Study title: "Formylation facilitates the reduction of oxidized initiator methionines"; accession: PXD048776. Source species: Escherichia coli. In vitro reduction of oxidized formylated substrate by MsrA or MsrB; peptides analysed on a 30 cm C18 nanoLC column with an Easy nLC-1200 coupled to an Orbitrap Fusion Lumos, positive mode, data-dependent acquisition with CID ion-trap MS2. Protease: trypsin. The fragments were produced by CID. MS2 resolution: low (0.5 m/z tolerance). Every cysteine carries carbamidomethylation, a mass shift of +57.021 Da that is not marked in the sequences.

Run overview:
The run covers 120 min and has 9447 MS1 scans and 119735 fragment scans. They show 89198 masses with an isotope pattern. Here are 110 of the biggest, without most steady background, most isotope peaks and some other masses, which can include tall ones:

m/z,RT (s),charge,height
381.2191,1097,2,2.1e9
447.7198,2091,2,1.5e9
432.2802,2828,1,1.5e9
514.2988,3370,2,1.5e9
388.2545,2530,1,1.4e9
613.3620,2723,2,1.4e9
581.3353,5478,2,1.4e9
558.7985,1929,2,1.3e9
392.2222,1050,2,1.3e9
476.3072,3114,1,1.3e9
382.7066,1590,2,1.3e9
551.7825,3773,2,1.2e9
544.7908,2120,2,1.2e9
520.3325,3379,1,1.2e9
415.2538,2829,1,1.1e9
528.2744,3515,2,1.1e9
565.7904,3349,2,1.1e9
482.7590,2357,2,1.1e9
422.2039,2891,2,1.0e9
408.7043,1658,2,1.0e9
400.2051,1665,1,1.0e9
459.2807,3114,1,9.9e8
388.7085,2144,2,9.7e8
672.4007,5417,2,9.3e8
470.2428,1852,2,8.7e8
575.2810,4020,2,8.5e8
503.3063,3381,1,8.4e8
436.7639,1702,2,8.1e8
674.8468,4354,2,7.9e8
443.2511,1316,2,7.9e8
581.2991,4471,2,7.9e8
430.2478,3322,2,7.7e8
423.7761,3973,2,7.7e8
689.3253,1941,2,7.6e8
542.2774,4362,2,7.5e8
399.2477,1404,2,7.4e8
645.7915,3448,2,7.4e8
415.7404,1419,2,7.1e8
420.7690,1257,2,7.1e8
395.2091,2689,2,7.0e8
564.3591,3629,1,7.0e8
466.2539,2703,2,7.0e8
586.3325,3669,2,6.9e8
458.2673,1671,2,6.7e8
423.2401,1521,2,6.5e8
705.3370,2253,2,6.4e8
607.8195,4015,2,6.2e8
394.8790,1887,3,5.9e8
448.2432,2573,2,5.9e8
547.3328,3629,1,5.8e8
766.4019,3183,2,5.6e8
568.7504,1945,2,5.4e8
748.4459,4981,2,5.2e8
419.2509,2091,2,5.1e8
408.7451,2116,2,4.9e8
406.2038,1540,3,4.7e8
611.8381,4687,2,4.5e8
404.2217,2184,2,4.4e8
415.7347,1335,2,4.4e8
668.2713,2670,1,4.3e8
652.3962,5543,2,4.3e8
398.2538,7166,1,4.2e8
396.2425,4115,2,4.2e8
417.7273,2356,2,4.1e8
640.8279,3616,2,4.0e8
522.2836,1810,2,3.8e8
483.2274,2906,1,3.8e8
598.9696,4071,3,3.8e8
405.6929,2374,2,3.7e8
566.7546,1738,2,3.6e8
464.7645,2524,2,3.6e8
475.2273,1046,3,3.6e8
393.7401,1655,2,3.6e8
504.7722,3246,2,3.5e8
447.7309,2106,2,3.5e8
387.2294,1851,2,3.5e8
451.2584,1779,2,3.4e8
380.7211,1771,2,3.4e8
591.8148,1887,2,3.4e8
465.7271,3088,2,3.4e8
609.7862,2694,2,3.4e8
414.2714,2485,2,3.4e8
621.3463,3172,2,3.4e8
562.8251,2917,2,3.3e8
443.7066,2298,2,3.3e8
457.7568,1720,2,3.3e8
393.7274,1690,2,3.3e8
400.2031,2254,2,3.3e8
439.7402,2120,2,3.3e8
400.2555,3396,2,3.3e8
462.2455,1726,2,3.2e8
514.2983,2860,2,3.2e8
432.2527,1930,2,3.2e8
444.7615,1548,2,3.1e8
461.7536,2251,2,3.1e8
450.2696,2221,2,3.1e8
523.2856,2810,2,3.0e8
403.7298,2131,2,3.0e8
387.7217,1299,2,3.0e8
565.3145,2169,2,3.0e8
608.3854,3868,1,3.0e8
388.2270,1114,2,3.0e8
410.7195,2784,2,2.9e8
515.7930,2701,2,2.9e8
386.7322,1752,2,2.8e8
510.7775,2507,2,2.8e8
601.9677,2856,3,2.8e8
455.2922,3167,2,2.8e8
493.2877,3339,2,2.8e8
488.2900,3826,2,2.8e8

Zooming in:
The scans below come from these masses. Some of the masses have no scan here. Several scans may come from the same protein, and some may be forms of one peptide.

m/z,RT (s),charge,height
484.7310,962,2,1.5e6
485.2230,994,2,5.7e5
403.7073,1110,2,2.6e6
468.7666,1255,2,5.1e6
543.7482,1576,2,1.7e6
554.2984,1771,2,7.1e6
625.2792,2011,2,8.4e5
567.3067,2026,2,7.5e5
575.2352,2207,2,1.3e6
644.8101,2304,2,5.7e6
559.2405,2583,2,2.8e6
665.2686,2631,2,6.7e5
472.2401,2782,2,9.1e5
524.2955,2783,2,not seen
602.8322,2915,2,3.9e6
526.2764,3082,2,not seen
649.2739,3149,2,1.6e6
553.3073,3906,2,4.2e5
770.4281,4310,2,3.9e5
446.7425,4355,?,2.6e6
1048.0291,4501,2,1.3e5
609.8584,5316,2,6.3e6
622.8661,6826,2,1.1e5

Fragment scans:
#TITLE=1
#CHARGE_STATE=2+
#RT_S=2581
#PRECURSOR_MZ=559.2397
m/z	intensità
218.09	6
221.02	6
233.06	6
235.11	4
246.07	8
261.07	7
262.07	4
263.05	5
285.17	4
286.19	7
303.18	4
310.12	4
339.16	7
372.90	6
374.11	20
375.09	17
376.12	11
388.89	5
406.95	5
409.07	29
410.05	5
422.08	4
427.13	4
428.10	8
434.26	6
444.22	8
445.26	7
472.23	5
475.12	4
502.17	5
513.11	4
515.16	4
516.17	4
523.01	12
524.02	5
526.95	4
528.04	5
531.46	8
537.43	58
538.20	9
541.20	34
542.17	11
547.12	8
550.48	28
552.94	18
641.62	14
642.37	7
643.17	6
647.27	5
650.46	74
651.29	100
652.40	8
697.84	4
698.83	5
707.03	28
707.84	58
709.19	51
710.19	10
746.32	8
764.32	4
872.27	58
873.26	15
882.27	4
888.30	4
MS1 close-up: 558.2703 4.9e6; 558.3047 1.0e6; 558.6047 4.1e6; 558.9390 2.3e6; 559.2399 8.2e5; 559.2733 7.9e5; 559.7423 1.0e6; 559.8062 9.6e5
Assignment: NMYFSGDGAR - 98%
Fragment ions: 218.09: a2, 285.17: y3-H2O, 303.18: y3, 409.07: b3, 410.05: b3 M+1, 475.12: y5, 502.17: y9 2+, 550.48: p-H2O 2+, 709.19: y7, 710.19: y7 M+1, 872.27: y8, 873.26: y8 M+1

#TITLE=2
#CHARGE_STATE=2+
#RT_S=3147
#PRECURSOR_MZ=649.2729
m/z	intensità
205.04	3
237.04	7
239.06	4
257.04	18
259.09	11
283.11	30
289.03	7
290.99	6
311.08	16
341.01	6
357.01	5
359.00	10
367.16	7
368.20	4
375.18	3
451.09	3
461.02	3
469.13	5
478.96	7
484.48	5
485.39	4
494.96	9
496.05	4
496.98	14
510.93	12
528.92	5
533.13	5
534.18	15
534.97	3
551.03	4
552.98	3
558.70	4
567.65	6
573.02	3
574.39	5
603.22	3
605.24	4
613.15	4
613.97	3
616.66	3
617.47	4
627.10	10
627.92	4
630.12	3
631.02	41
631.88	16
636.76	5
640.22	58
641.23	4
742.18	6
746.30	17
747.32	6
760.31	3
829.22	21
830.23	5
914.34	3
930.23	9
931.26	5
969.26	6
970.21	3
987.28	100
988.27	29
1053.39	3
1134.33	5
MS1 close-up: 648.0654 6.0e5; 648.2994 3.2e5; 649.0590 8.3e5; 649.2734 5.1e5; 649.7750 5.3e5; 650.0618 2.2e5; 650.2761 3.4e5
Assignment: YFGTSDMEYGK - 99%
Fragment ions: 283.11: a2, 311.08: b2, 367.16: y3, 451.09: b4-H2O, 469.13: b4, 567.65: y10 2+, 627.10: y5, 627.92: y5 M+1, 640.22: p-H2O 2+, 742.18: y6, 829.22: y7, 830.23: y7 M+1, 930.23: y8, 931.26: b8, 969.26: y9-H2O, 987.28: y9, 988.27: y9 M+1, 1134.33: y10

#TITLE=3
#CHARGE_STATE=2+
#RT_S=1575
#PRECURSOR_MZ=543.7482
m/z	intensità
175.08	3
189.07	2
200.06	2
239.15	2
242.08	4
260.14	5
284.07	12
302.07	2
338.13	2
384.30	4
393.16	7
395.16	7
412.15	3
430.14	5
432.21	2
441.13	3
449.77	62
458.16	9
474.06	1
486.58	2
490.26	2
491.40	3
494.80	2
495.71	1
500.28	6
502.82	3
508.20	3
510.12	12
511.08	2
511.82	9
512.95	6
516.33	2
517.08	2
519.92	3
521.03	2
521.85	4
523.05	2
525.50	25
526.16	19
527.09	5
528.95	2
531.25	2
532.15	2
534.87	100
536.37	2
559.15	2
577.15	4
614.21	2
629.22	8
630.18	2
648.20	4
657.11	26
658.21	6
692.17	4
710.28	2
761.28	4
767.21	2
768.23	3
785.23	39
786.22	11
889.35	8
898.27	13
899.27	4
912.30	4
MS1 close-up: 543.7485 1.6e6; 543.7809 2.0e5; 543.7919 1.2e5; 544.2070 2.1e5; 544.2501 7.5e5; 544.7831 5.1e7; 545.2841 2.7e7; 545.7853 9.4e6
Assignment: STIQM(ox)DGYR - 99%
Fragment ions: 175.08: y1, 284.07: b3-H2O, 338.13: y2, 393.16: y6 2+, 395.16: y3, 412.15: b4-H2O, 430.14: b4, 449.77: y7 2+, 500.28: y8 2+, 510.12: y4, 511.08: y4 M+1, 534.87: p-H2O 2+, 577.15: b5, 657.11: y5, 658.21: y5 M+1, 692.17: b6, 767.21: y6-H2O, 768.23: y6-NH3, 785.23: y6, 786.22: y6 M+1, 898.27: y7, 899.27: y7 M+1, 912.30: b8

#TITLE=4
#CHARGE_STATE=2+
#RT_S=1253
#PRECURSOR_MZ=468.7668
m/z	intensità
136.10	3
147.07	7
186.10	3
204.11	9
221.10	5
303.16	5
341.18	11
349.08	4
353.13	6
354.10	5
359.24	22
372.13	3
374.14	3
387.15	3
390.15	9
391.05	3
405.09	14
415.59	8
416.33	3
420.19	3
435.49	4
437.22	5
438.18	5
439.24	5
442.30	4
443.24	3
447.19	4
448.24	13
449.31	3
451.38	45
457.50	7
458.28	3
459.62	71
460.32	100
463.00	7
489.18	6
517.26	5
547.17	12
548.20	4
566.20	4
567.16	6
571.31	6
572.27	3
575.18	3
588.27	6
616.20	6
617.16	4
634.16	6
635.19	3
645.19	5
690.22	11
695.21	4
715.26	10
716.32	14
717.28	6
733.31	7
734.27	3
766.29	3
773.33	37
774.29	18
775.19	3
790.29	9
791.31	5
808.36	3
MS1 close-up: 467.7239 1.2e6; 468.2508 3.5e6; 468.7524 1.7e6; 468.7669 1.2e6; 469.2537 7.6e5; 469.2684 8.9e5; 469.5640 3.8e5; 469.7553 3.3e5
Assignment: (+26)-HGQVVSVGK - 85%
Fragment ions: 136.10: a1, 147.07: y1, 204.11: y2, 221.10: b2, 303.16: y3, 349.08: b3, 372.13: y4-H2O, 390.15: y4, 391.05: y4 M+1, 420.19: a4, 448.24: b4, 449.31: b4 M+1, 459.62: p-H2O 2+, 489.18: y5, 547.17: b5, 548.20: b5 M+1, 588.27: y6, 616.20: b6-H2O, 634.16: b6, 635.19: b6 M+1, 715.26: b7-H2O, 716.32: y7, 717.28: y7 M+1, 733.31: b7, 734.27: b7 M+1, 773.33: y8, 774.29: y8 M+1, 790.29: b8, 791.31: b8 M+1

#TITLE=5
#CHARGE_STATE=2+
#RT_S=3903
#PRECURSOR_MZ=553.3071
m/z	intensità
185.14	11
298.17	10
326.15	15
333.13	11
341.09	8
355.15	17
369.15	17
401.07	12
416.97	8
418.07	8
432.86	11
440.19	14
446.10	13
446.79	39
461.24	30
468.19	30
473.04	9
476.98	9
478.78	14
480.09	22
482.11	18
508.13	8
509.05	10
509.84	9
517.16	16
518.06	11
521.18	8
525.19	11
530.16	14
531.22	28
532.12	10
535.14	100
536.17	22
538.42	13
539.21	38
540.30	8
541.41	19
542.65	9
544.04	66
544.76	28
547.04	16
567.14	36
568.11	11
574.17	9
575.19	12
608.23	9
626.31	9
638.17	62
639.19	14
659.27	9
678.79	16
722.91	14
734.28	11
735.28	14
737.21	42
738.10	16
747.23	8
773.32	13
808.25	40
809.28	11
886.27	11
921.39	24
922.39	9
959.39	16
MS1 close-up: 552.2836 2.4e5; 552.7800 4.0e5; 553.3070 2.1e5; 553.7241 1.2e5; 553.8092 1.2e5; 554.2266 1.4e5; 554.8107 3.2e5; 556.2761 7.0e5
Assignment: IAIAVASM(ox)WK - 99%
Fragment ions: 185.14: b2, 298.17: b3, 333.13: y2, 341.09: a4, 369.15: b4, 461.24: y8 2+, 468.19: b5, 480.09: y3, 521.18: b6-H2O, 539.21: b6, 540.30: b6 M+1, 544.04: p-H2O 2+, 567.14: y4, 568.11: y4 M+1, 608.23: b7-H2O, 626.31: b7, 638.17: y5, 639.19: y5 M+1, 737.21: y6, 738.10: y6 M+1, 773.32: b8, 808.25: y7, 809.28: y7 M+1, 921.39: y8, 922.39: y8 M+1, 959.39: b9

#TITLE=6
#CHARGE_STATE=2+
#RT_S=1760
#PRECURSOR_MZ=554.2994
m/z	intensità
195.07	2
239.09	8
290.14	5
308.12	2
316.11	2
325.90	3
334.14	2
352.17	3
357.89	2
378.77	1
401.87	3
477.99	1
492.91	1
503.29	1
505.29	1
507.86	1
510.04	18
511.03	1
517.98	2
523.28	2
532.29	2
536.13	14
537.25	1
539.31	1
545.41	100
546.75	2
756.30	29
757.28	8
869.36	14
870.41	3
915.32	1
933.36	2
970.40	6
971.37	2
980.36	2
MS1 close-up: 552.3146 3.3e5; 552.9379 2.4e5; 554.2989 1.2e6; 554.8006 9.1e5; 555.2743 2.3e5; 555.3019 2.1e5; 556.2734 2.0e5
Assignment: HTIPANIADR - 99%
Fragment ions: 239.09: b2, 290.14: y2, 334.14: b3-H2O, 352.17: b3, 545.41: p-H2O 2+, 756.30: y7, 757.28: y7 M+1, 869.36: y8, 870.41: y8 M+1, 933.36: b9, 970.40: y9, 971.37: y9 M+1

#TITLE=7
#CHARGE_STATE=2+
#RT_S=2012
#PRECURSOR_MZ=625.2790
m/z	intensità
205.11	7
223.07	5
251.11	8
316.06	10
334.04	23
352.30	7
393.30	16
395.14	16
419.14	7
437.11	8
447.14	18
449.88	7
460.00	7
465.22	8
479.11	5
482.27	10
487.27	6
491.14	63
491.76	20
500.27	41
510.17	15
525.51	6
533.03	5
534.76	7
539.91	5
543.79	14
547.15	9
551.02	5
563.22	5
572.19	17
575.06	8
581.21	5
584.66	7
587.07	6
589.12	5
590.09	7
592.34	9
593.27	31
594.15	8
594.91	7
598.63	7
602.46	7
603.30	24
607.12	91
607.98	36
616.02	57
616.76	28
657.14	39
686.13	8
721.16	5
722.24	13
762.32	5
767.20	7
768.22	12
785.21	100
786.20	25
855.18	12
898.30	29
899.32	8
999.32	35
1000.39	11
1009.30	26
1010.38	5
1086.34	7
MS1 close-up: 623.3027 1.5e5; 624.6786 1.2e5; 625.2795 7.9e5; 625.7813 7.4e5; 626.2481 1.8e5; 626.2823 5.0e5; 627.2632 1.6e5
Compared with scan 3, this peptide measures about 163.06 Da heavier. Shared peaks include that scan's y3, y4, y5, y6, y6 2+, y7 and y8 2+. Moved by the same mass: scan 3's b4 to 593.27 (b5 here), b6 to 855.18 (b7 here).
Assignment: YSTIQM(ox)DGYR - 99%
Fragment ions: 223.07: a2, 251.11: b2, 334.04: b3-H2O, 393.30: y6 2+, 395.14: y3, 437.11: a4, 447.14: b4-H2O, 465.22: b4, 491.14: y8-H2O 2+, 500.27: y8 2+, 510.17: y4, 543.79: y9 2+, 593.27: b5, 594.15: b5 M+1, 616.02: p-H2O 2+, 657.14: y5, 722.24: b6-H2O, 767.20: y6-H2O, 768.22: y6-NH3, 785.21: y6, 786.20: y6 M+1, 855.18: b7, 898.30: y7, 899.32: y7 M+1, 999.32: y8, 1000.39: y8 M+1, 1086.34: y9

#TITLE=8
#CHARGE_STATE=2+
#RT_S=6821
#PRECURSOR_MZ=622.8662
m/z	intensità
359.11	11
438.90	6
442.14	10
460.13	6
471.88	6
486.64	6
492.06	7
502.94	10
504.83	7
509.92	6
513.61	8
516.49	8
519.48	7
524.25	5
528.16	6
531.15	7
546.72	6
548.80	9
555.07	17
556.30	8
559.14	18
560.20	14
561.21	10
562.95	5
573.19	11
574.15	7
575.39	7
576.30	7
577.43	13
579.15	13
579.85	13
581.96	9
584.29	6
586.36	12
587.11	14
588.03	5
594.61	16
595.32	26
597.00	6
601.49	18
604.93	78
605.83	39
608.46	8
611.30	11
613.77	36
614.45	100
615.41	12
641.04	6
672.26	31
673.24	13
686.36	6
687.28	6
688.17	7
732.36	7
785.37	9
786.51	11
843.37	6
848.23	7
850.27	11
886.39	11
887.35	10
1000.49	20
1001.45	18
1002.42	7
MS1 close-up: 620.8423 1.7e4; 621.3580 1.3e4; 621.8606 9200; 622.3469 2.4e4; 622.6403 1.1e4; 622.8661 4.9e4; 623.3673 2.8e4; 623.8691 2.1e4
Assignment: (+26)-FANTLLELGIK - 85%
Fragment ions: 359.11: b3, 442.14: b4-H2O, 460.13: b4, 555.07: b5-H2O, 559.14: y5, 573.19: b5, 613.77: p-H2O 2+, 672.26: y6, 673.24: y6 M+1, 686.36: b6, 785.37: y7, 886.39: y8, 1000.49: y9

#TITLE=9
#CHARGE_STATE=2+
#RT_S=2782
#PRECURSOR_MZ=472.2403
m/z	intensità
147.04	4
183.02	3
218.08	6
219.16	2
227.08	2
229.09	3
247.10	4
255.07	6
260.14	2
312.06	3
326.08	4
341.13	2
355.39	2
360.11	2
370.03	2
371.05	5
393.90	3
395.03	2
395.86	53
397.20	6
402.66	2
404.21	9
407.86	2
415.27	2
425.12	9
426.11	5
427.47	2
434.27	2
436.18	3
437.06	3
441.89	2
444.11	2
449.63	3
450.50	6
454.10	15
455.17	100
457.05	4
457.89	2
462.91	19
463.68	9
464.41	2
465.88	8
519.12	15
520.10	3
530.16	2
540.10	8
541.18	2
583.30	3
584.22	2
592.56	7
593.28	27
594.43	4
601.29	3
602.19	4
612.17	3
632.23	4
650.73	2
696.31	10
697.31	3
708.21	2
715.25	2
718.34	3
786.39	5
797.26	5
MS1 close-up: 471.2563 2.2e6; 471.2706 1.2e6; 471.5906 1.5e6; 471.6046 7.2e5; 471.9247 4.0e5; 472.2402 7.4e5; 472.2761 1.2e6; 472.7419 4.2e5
Assignment: (pyro)-QAELDSVAK - 99%
Fragment ions: 147.04: y1, 183.02: b2, 218.08: y2, 312.06: b3, 404.21: y4, 425.12: b4, 462.91: p-H2O 2+, 519.12: y5, 520.10: y5 M+1, 540.10: b5, 541.18: b5 M+1, 632.23: y6, 708.21: b7-H2O, 797.26: b8

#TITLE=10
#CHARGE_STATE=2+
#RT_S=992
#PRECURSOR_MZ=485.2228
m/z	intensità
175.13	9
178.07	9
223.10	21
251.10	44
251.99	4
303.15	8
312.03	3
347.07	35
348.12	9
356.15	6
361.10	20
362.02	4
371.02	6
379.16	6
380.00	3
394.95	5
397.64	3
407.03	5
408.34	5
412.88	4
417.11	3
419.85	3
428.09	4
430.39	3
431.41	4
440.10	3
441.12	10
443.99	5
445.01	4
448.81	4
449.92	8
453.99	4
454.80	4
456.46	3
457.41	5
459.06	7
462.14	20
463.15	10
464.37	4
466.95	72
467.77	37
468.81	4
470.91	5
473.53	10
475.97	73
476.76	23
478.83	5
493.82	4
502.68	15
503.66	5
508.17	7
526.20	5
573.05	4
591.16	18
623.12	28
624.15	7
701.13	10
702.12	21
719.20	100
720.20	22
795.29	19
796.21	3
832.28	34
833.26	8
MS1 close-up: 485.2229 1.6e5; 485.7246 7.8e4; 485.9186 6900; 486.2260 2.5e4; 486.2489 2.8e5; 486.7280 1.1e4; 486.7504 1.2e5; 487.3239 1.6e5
Assignment: HLQEN(deam)GDR - 98%
Fragment ions: 175.13: y1, 223.10: a2, 251.10: b2, 347.07: y3, 361.10: b3-H2O, 379.16: b3, 462.14: y4, 475.97: p-H2O 2+, 508.17: b4, 591.16: y5, 623.12: b5, 624.15: b5 M+1, 701.13: y6-H2O, 702.12: y6-NH3, 719.20: y6, 720.20: y6 M+1, 795.29: b7, 796.21: b7 M+1, 832.28: y7, 833.26: y7 M+1

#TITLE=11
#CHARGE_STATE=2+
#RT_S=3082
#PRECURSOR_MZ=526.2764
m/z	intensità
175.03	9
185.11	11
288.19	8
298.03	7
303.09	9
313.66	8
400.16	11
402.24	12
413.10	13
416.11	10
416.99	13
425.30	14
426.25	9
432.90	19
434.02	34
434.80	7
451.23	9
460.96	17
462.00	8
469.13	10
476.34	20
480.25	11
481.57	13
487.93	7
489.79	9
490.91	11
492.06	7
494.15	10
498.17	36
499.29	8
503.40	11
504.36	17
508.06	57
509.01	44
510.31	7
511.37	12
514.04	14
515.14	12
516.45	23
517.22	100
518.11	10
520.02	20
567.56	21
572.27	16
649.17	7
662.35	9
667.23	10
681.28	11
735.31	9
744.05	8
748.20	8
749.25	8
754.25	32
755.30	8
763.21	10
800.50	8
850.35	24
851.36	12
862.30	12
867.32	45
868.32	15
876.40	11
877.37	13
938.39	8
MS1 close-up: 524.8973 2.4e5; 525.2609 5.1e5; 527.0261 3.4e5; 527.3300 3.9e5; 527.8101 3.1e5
Assignment: LALSM(diox)TIDR - 85%
Fragment ions: 175.03: y1, 185.11: b2, 298.03: b3, 434.02: y7 2+, 504.36: y4, 517.22: p-H2O 2+, 667.23: y5, 754.25: y6, 755.30: y6 M+1, 850.35: y7-NH3, 851.36: y7-NH3 M+1, 867.32: y7, 868.32: y7 M+1, 877.37: b8, 938.39: y8

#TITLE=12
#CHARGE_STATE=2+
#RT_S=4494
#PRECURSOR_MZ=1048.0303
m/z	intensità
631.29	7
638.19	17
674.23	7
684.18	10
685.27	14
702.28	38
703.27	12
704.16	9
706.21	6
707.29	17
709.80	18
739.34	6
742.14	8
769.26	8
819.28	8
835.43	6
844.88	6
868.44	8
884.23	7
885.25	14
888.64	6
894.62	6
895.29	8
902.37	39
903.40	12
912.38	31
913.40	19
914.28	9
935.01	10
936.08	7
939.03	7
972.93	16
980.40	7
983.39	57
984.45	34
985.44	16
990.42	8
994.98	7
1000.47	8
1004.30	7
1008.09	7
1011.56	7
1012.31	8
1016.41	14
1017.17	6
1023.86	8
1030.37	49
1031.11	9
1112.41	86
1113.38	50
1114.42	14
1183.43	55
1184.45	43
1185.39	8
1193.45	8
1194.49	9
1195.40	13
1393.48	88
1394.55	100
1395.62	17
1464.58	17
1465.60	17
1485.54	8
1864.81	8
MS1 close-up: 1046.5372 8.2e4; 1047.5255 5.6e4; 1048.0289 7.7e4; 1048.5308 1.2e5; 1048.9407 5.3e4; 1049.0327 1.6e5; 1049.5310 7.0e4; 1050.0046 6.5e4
Assignment: ILM(ox)EQAPIAPIYQYTN(deam)GR - 65% or ILM(ox)EQAPIAPIYQ(deam)YTNGR - 20%
The doubt is over which residue is modified.
Fragment ions for the first candidate: 631.29: b5, 674.23: a6, 684.18: b6-H2O, 685.27: b6-NH3, 702.28: b6, 703.27: b6 M+1, 739.34: y6, 884.23: y7-H2O, 885.25: y7-NH3, 895.29: b8-NH3, 902.37: y7, 903.40: y7 M+1, 912.38: b8, 913.40: b8 M+1, 935.01: y16 2+, 983.39: b9, 984.45: b9 M+1, 1112.41: y9, 1113.38: y9 M+1, 1183.43: y10, 1184.45: y10 M+1, 1193.45: b11, 1393.48: y12, 1464.58: y13, 1465.60: y13 M+1

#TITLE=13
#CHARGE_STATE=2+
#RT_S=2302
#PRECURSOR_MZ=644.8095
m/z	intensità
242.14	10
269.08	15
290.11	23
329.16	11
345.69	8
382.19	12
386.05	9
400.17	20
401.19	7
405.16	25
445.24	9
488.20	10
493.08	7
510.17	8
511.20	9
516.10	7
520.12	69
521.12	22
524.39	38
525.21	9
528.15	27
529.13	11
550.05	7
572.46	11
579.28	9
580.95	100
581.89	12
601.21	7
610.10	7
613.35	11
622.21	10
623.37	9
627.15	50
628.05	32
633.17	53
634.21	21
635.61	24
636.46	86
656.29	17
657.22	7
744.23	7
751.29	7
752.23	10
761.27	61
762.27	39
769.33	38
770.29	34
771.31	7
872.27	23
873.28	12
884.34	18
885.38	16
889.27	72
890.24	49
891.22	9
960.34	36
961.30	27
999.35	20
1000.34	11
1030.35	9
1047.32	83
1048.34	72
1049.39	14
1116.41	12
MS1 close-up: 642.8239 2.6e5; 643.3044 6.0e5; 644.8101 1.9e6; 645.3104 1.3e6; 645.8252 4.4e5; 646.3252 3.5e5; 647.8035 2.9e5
Assignment: GAISAQQLDDDR - 99%
Fragment ions: 242.14: b3, 290.11: y2, 329.16: b4, 382.19: b5-H2O, 400.17: b5, 401.19: b5 M+1, 405.16: y3, 445.24: y7 2+, 510.17: b6-H2O, 511.20: b6-NH3, 520.12: y4, 521.12: y4 M+1, 524.39: y9 2+, 528.15: b6, 529.13: b6 M+1, 580.95: y10 2+, 633.17: y5, 634.21: y5 M+1, 635.61: p-H2O 2+, 656.29: b7, 657.22: b7 M+1, 744.23: y6-NH3, 751.29: b8-H2O, 752.23: b8-NH3, 761.27: y6, 762.27: y6 M+1, 769.33: b8, 872.27: y7-NH3, 873.28: y7-NH3 M+1, 884.34: b9, 889.27: y7, 890.24: y7 M+1, 960.34: y8, 961.30: y8 M+1, 999.35: b10, 1000.34: b10 M+1, 1030.35: y9-NH3, 1047.32: y9

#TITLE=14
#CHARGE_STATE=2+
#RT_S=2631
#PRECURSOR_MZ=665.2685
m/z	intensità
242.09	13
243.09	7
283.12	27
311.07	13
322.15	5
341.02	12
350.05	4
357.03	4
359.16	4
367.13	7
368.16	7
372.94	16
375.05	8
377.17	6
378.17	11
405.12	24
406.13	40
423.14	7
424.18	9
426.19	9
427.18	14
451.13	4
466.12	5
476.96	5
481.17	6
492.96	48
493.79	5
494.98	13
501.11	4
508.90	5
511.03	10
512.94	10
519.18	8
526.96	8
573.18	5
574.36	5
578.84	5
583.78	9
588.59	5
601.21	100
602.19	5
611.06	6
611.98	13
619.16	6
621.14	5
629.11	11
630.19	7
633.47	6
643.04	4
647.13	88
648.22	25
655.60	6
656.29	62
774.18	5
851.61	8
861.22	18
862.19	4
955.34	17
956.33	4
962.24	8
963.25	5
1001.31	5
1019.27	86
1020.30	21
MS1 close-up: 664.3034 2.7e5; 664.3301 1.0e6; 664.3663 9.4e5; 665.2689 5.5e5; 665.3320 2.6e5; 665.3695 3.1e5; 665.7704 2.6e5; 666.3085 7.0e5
Against scan 2, this peptide measures about 31.99 Da heavier. Shared peaks include scan 2's b2 and y3. Moved by the same mass, divided by the ion's charge: that scan's y6 to 774.18, y7 to 861.22, y8 to 962.24, y9 to 1019.27, y10 2+ to 583.78.
Assignment: YFGTSDM(diox)EYGK - 90%
Fragment ions: 283.12: a2, 311.07: b2, 367.13: y3, 451.13: b4-H2O, 583.78: y10 2+, 656.29: p-H2O 2+, 774.18: y6, 861.22: y7, 862.19: y7 M+1, 962.24: y8, 1001.31: y9-H2O, 1019.27: y9, 1020.30: y9 M+1

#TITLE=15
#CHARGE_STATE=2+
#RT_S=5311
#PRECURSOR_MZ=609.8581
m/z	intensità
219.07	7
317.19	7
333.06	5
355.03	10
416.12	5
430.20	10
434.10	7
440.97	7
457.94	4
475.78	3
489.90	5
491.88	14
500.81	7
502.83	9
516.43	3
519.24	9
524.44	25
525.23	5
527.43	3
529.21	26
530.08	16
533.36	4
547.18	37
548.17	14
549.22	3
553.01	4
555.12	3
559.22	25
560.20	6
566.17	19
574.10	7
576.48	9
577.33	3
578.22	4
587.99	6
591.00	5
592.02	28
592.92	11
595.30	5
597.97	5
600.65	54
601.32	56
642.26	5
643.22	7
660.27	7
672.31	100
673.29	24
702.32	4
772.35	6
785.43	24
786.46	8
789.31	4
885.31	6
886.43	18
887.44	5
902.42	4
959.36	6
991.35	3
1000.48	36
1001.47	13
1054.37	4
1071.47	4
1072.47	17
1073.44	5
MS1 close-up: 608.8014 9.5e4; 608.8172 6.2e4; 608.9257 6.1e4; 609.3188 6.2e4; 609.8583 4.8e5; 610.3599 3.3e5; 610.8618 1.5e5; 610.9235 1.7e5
Against scan 8, the neutral mass is about 26.02 Da lighter. Recurring here: scan 8's y5, y6, y7, y8 and y9. Moved by the same mass: scan 8's b3 to 333.06, b4 to 434.10, b5 to 547.18, b6 to 660.27.
Assignment: FANTLLELGIK - 99%
Fragment ions: 219.07: b2, 317.19: y3, 333.06: b3, 416.12: b4-H2O, 430.20: y4, 434.10: b4, 491.88: y9-H2O 2+, 500.81: y9 2+, 529.21: b5-H2O, 547.18: b5, 548.17: b5 M+1, 559.22: y5, 560.20: y5 M+1, 600.65: p-H2O 2+, 642.26: b6-H2O, 643.22: b6-NH3, 660.27: b6, 672.31: y6, 673.29: y6 M+1, 772.35: b7-NH3, 785.43: y7, 786.46: y7 M+1, 789.31: b7, 885.31: b8-NH3, 886.43: y8, 887.44: y8 M+1, 902.42: b8, 959.36: b9, 1000.48: y9, 1001.47: y9 M+1, 1071.47: y10, 1072.47: b10, 1073.44: b10 M+1

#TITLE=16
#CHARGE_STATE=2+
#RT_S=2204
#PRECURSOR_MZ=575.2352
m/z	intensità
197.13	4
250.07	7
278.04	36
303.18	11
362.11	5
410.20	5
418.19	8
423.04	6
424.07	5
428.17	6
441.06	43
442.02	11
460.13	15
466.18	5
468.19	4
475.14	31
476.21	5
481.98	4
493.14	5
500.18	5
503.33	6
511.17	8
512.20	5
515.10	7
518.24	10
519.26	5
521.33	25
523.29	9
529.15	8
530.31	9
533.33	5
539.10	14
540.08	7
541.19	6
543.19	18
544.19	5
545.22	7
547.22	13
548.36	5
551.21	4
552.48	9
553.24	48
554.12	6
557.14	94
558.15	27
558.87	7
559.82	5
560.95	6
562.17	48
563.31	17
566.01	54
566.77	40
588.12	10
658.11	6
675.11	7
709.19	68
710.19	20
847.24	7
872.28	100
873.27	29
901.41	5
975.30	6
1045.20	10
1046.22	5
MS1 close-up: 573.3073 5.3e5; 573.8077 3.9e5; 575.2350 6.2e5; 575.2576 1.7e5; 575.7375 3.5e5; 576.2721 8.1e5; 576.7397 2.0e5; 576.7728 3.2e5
Against scan 1, the neutral mass is about 31.99 Da heavier. The peaks in common include that scan's y3, y5, y7 and y8. Shifted by that mass, divided by the ion's charge: that scan's b3 to 441.06, y9 2+ to 518.24.
Assignment: NM(diox)YFSGDGAR - 90%
Fragment ions: 250.07: a2, 278.04: b2, 303.18: y3, 418.19: y4, 423.04: b3-H2O, 441.06: b3, 442.02: b3 M+1, 475.14: y5, 476.21: y5 M+1, 518.24: y9 2+, 545.22: y6-NH3, 562.17: y6, 563.31: y6 M+1, 566.01: p-H2O 2+, 588.12: b4, 658.11: b5-NH3, 675.11: b5, 709.19: y7, 710.19: y7 M+1, 847.24: b7, 872.28: y8, 873.27: y8 M+1, 975.30: b9

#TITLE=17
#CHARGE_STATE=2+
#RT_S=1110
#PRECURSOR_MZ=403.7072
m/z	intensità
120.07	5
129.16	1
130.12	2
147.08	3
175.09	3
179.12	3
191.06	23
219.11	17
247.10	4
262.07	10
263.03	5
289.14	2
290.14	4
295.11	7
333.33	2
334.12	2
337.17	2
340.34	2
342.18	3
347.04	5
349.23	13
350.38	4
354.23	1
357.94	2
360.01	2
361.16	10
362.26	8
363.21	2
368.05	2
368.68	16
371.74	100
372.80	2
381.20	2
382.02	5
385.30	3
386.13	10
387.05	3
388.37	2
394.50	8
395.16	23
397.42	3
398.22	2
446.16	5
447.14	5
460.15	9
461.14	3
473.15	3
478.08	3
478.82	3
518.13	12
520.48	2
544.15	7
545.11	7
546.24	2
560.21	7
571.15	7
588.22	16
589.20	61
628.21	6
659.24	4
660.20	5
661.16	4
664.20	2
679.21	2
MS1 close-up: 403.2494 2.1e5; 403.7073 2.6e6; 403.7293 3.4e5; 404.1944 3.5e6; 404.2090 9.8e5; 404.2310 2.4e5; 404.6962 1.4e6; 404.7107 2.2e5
Assignment: M(ox)AQVVDK - 99%
Fragment ions: 120.07: a1, 147.08: y1, 191.06: a2, 219.11: b2, 262.07: y2, 347.04: b3, 361.16: y3, 394.50: p-H2O 2+, 446.16: b4, 460.15: y4, 461.14: y4 M+1, 545.11: b5, 546.24: b5 M+1, 588.22: y5, 659.24: y6, 660.20: b6

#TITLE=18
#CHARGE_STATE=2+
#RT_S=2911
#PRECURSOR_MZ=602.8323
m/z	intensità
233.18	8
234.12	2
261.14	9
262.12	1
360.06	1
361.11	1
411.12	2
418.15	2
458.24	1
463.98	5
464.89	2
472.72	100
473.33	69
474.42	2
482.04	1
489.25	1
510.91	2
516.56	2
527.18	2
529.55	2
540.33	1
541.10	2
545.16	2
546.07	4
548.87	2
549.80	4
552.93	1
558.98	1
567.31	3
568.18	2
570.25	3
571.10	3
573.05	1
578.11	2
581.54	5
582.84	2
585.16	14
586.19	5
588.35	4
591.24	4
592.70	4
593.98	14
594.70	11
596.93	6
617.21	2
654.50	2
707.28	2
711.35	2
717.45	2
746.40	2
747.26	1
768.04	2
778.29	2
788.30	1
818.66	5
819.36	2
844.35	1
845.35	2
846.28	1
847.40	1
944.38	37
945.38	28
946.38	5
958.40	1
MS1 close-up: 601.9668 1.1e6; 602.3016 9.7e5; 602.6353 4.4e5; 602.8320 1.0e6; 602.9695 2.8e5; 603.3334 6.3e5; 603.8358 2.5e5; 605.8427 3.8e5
Assignment: FLPTEQAGTLK - 99%
Fragment ions: 233.18: a2, 261.14: b2, 472.72: y9 2+, 570.25: b5-H2O, 588.35: b5, 593.98: p-H2O 2+, 594.70: p-NH3 2+, 617.21: y6, 944.38: y9

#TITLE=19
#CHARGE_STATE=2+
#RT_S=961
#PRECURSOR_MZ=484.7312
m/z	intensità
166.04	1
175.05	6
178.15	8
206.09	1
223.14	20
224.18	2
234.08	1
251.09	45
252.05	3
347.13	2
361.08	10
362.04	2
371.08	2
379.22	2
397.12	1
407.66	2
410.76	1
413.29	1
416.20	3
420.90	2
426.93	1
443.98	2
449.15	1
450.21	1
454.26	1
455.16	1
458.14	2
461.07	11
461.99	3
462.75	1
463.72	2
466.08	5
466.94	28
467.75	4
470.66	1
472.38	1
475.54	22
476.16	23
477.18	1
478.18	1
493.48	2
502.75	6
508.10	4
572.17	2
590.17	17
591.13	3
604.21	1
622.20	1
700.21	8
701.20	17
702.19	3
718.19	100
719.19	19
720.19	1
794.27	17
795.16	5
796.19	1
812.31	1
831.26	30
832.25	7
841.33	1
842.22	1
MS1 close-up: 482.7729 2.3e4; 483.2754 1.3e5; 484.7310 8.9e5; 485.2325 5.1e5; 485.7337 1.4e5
Relative to scan 10, the neutral mass is about 0.98 Da lighter. Recurring here: that scan's b2, b4, y1 and y3.
Assignment: HLQENGDR - 99%
Fragment ions: 175.05: y1, 223.14: a2, 251.09: b2, 347.13: y3, 361.08: b3-H2O, 416.20: y7 2+, 461.07: y4, 461.99: y4 M+1, 475.54: p-H2O 2+, 508.10: b4, 572.17: y5-H2O, 590.17: y5, 591.13: y5 M+1, 700.21: y6-H2O, 701.20: y6-NH3, 702.19: y6-NH3 M+1, 718.19: y6, 719.19: y6 M+1, 794.27: b7, 795.16: b7 M+1, 831.26: y7, 832.25: y7 M+1

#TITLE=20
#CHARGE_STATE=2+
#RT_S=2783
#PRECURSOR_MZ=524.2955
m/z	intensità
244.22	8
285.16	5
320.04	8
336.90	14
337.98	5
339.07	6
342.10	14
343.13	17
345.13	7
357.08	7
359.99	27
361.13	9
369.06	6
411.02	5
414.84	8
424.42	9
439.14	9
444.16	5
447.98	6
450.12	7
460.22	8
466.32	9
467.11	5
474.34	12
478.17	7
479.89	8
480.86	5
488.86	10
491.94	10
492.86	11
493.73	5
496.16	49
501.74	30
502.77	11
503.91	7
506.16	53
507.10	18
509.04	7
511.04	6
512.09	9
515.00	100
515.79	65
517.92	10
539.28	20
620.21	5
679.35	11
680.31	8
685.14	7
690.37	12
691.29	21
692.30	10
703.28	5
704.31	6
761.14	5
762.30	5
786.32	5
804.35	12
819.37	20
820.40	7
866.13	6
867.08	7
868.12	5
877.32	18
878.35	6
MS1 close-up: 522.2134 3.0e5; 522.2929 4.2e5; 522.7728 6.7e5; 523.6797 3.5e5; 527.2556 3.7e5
Assignment: VASVAQFTPK - 99%
Fragment ions: 244.22: y2, 339.07: b4-H2O, 345.13: y3, 357.08: b4, 439.14: y8 2+, 491.94: y4, 515.00: p-H2O 2+, 539.28: b6-NH3, 620.21: y5, 685.14: b7-H2O, 691.29: y6, 692.30: y6 M+1, 703.28: b7, 786.32: b8-H2O, 804.35: b8, 877.32: y8, 878.35: y8 M+1

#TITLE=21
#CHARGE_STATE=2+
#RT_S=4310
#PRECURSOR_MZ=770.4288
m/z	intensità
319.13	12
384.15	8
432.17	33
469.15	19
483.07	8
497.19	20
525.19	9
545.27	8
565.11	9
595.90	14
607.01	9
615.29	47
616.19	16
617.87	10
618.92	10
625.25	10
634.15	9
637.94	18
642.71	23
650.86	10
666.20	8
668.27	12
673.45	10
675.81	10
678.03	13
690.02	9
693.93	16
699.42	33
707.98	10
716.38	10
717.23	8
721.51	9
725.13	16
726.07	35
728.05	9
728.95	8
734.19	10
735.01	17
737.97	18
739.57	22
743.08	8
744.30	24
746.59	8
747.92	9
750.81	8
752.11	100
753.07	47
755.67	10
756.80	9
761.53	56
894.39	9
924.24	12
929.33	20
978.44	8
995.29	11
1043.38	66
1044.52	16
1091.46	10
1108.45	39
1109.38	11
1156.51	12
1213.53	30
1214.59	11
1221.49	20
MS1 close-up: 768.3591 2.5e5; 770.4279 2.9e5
Assignment: AALAGINNAQAIIDGK - 99%
Fragment ions: 319.13: y3, 384.15: b5, 432.17: y4, 469.15: a6, 497.19: b6, 545.27: y5, 616.19: y6, 642.71: y13 2+, 699.42: y14 2+, 744.30: y7, 761.53: p-H2O 2+, 924.24: b10, 929.33: y9, 978.44: b11-NH3, 995.29: b11, 1043.38: y10, 1044.52: y10 M+1, 1091.46: b12-NH3, 1108.45: b12, 1109.38: b12 M+1, 1156.51: y11, 1213.53: y12, 1214.59: y12 M+1, 1221.49: b13

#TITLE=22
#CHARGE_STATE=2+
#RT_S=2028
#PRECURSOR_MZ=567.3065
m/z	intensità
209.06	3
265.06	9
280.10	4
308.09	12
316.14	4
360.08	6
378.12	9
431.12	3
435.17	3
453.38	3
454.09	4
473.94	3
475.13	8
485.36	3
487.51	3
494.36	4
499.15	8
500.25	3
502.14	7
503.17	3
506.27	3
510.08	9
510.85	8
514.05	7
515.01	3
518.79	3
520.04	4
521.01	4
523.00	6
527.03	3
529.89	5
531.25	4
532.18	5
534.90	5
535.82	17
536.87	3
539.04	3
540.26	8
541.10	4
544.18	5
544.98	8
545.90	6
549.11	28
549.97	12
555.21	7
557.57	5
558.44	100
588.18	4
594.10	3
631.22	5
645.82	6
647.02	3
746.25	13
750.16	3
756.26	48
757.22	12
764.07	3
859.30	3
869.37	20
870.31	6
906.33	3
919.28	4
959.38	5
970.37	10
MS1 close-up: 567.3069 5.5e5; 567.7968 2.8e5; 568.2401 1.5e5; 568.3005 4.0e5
Relative to scan 6, the neutral mass is about 26.01 Da heavier. Recurring here: that scan's y7, y8 and y9. Moved by the same mass: that scan's b2 to 265.06, b3 to 378.12, b9 to 959.38.
Assignment: (+26)-HTIPANIADR - 80%
Fragment ions: 265.06: b2, 360.08: b3-H2O, 378.12: b3, 435.17: y8 2+, 475.13: b4, 558.44: p-H2O 2+, 588.18: y5, 756.26: y7, 757.22: y7 M+1, 869.37: y8, 870.31: y8 M+1, 959.38: b9, 970.37: y9

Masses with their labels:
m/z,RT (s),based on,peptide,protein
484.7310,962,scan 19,HLQENGDR,acs
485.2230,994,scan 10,HLQEN(deam)GDR,acs
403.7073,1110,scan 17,M(ox)AQVVDK,acs
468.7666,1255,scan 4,(+26)-HGQVVSVGK,deoB
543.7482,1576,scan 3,STIQM(ox)DGYR,cspD
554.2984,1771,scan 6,HTIPANIADR,acs
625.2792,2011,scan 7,YSTIQM(ox)DGYR,cspD
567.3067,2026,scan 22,(+26)-HTIPANIADR (uncertain),"acs, if the peptide is right"
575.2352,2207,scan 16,NM(diox)YFSGDGAR,acs
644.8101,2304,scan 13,GAISAQQLDDDR,yhiI
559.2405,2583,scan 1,NMYFSGDGAR,acs
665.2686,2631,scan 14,YFGTSDM(diox)EYGK,deoB
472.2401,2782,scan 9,(pyro)-QAELDSVAK,yhiI
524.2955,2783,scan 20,VASVAQFTPK,yhiI
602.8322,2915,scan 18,FLPTEQAGTLK,yhiI
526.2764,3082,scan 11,LALSM(diox)TIDR,mppA
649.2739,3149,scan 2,YFGTSDMEYGK,deoB
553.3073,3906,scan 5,IAIAVASM(ox)WK,mppA
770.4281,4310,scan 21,AALAGINNAQAIIDGK,mppA
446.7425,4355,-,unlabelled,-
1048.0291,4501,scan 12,ILM(ox)EQAPIAPIYQYTN(deam)GR (site uncertain),mppA
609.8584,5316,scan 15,FANTLLELGIK,acs
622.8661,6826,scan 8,(+26)-FANTLLELGIK,acs

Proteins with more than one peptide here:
- Scans 1, 6, 8, 10, 15, 16, 17 and 19: 5 peptides of Acetyl-coenzyme A synthetase (acs, P27550). These scans cover residues 7-16, 85-92, 120-130, 342-348 and 494-503 of its 652 residues. Scan 22 may belong here too.
- Scans 2, 4 and 14: 2 peptides of Phosphopentomutase (deoB, P0A6K8). These scans cover residues 251-259 and 394-404 of its 407 residues.
- Scans 3 and 7: 2 peptides of Cold shock-like protein CspD (cspD, P0A970). These scans cover residues 31-40 of its 74 residues.
- Scans 5, 11, 12 and 21: 4 peptides of Periplasmic murein peptide-binding protein MppA (mppA, P77348). These scans cover residues 135-150, 311-319, 394-403 and 492-509 of its 537 residues.
- Scans 9, 13, 18 and 20: 4 peptides of Uncharacterized protein YhiI (yhiI, P37626). These scans cover residues 126-134, 146-157, 253-263 and 287-296 of its 355 residues.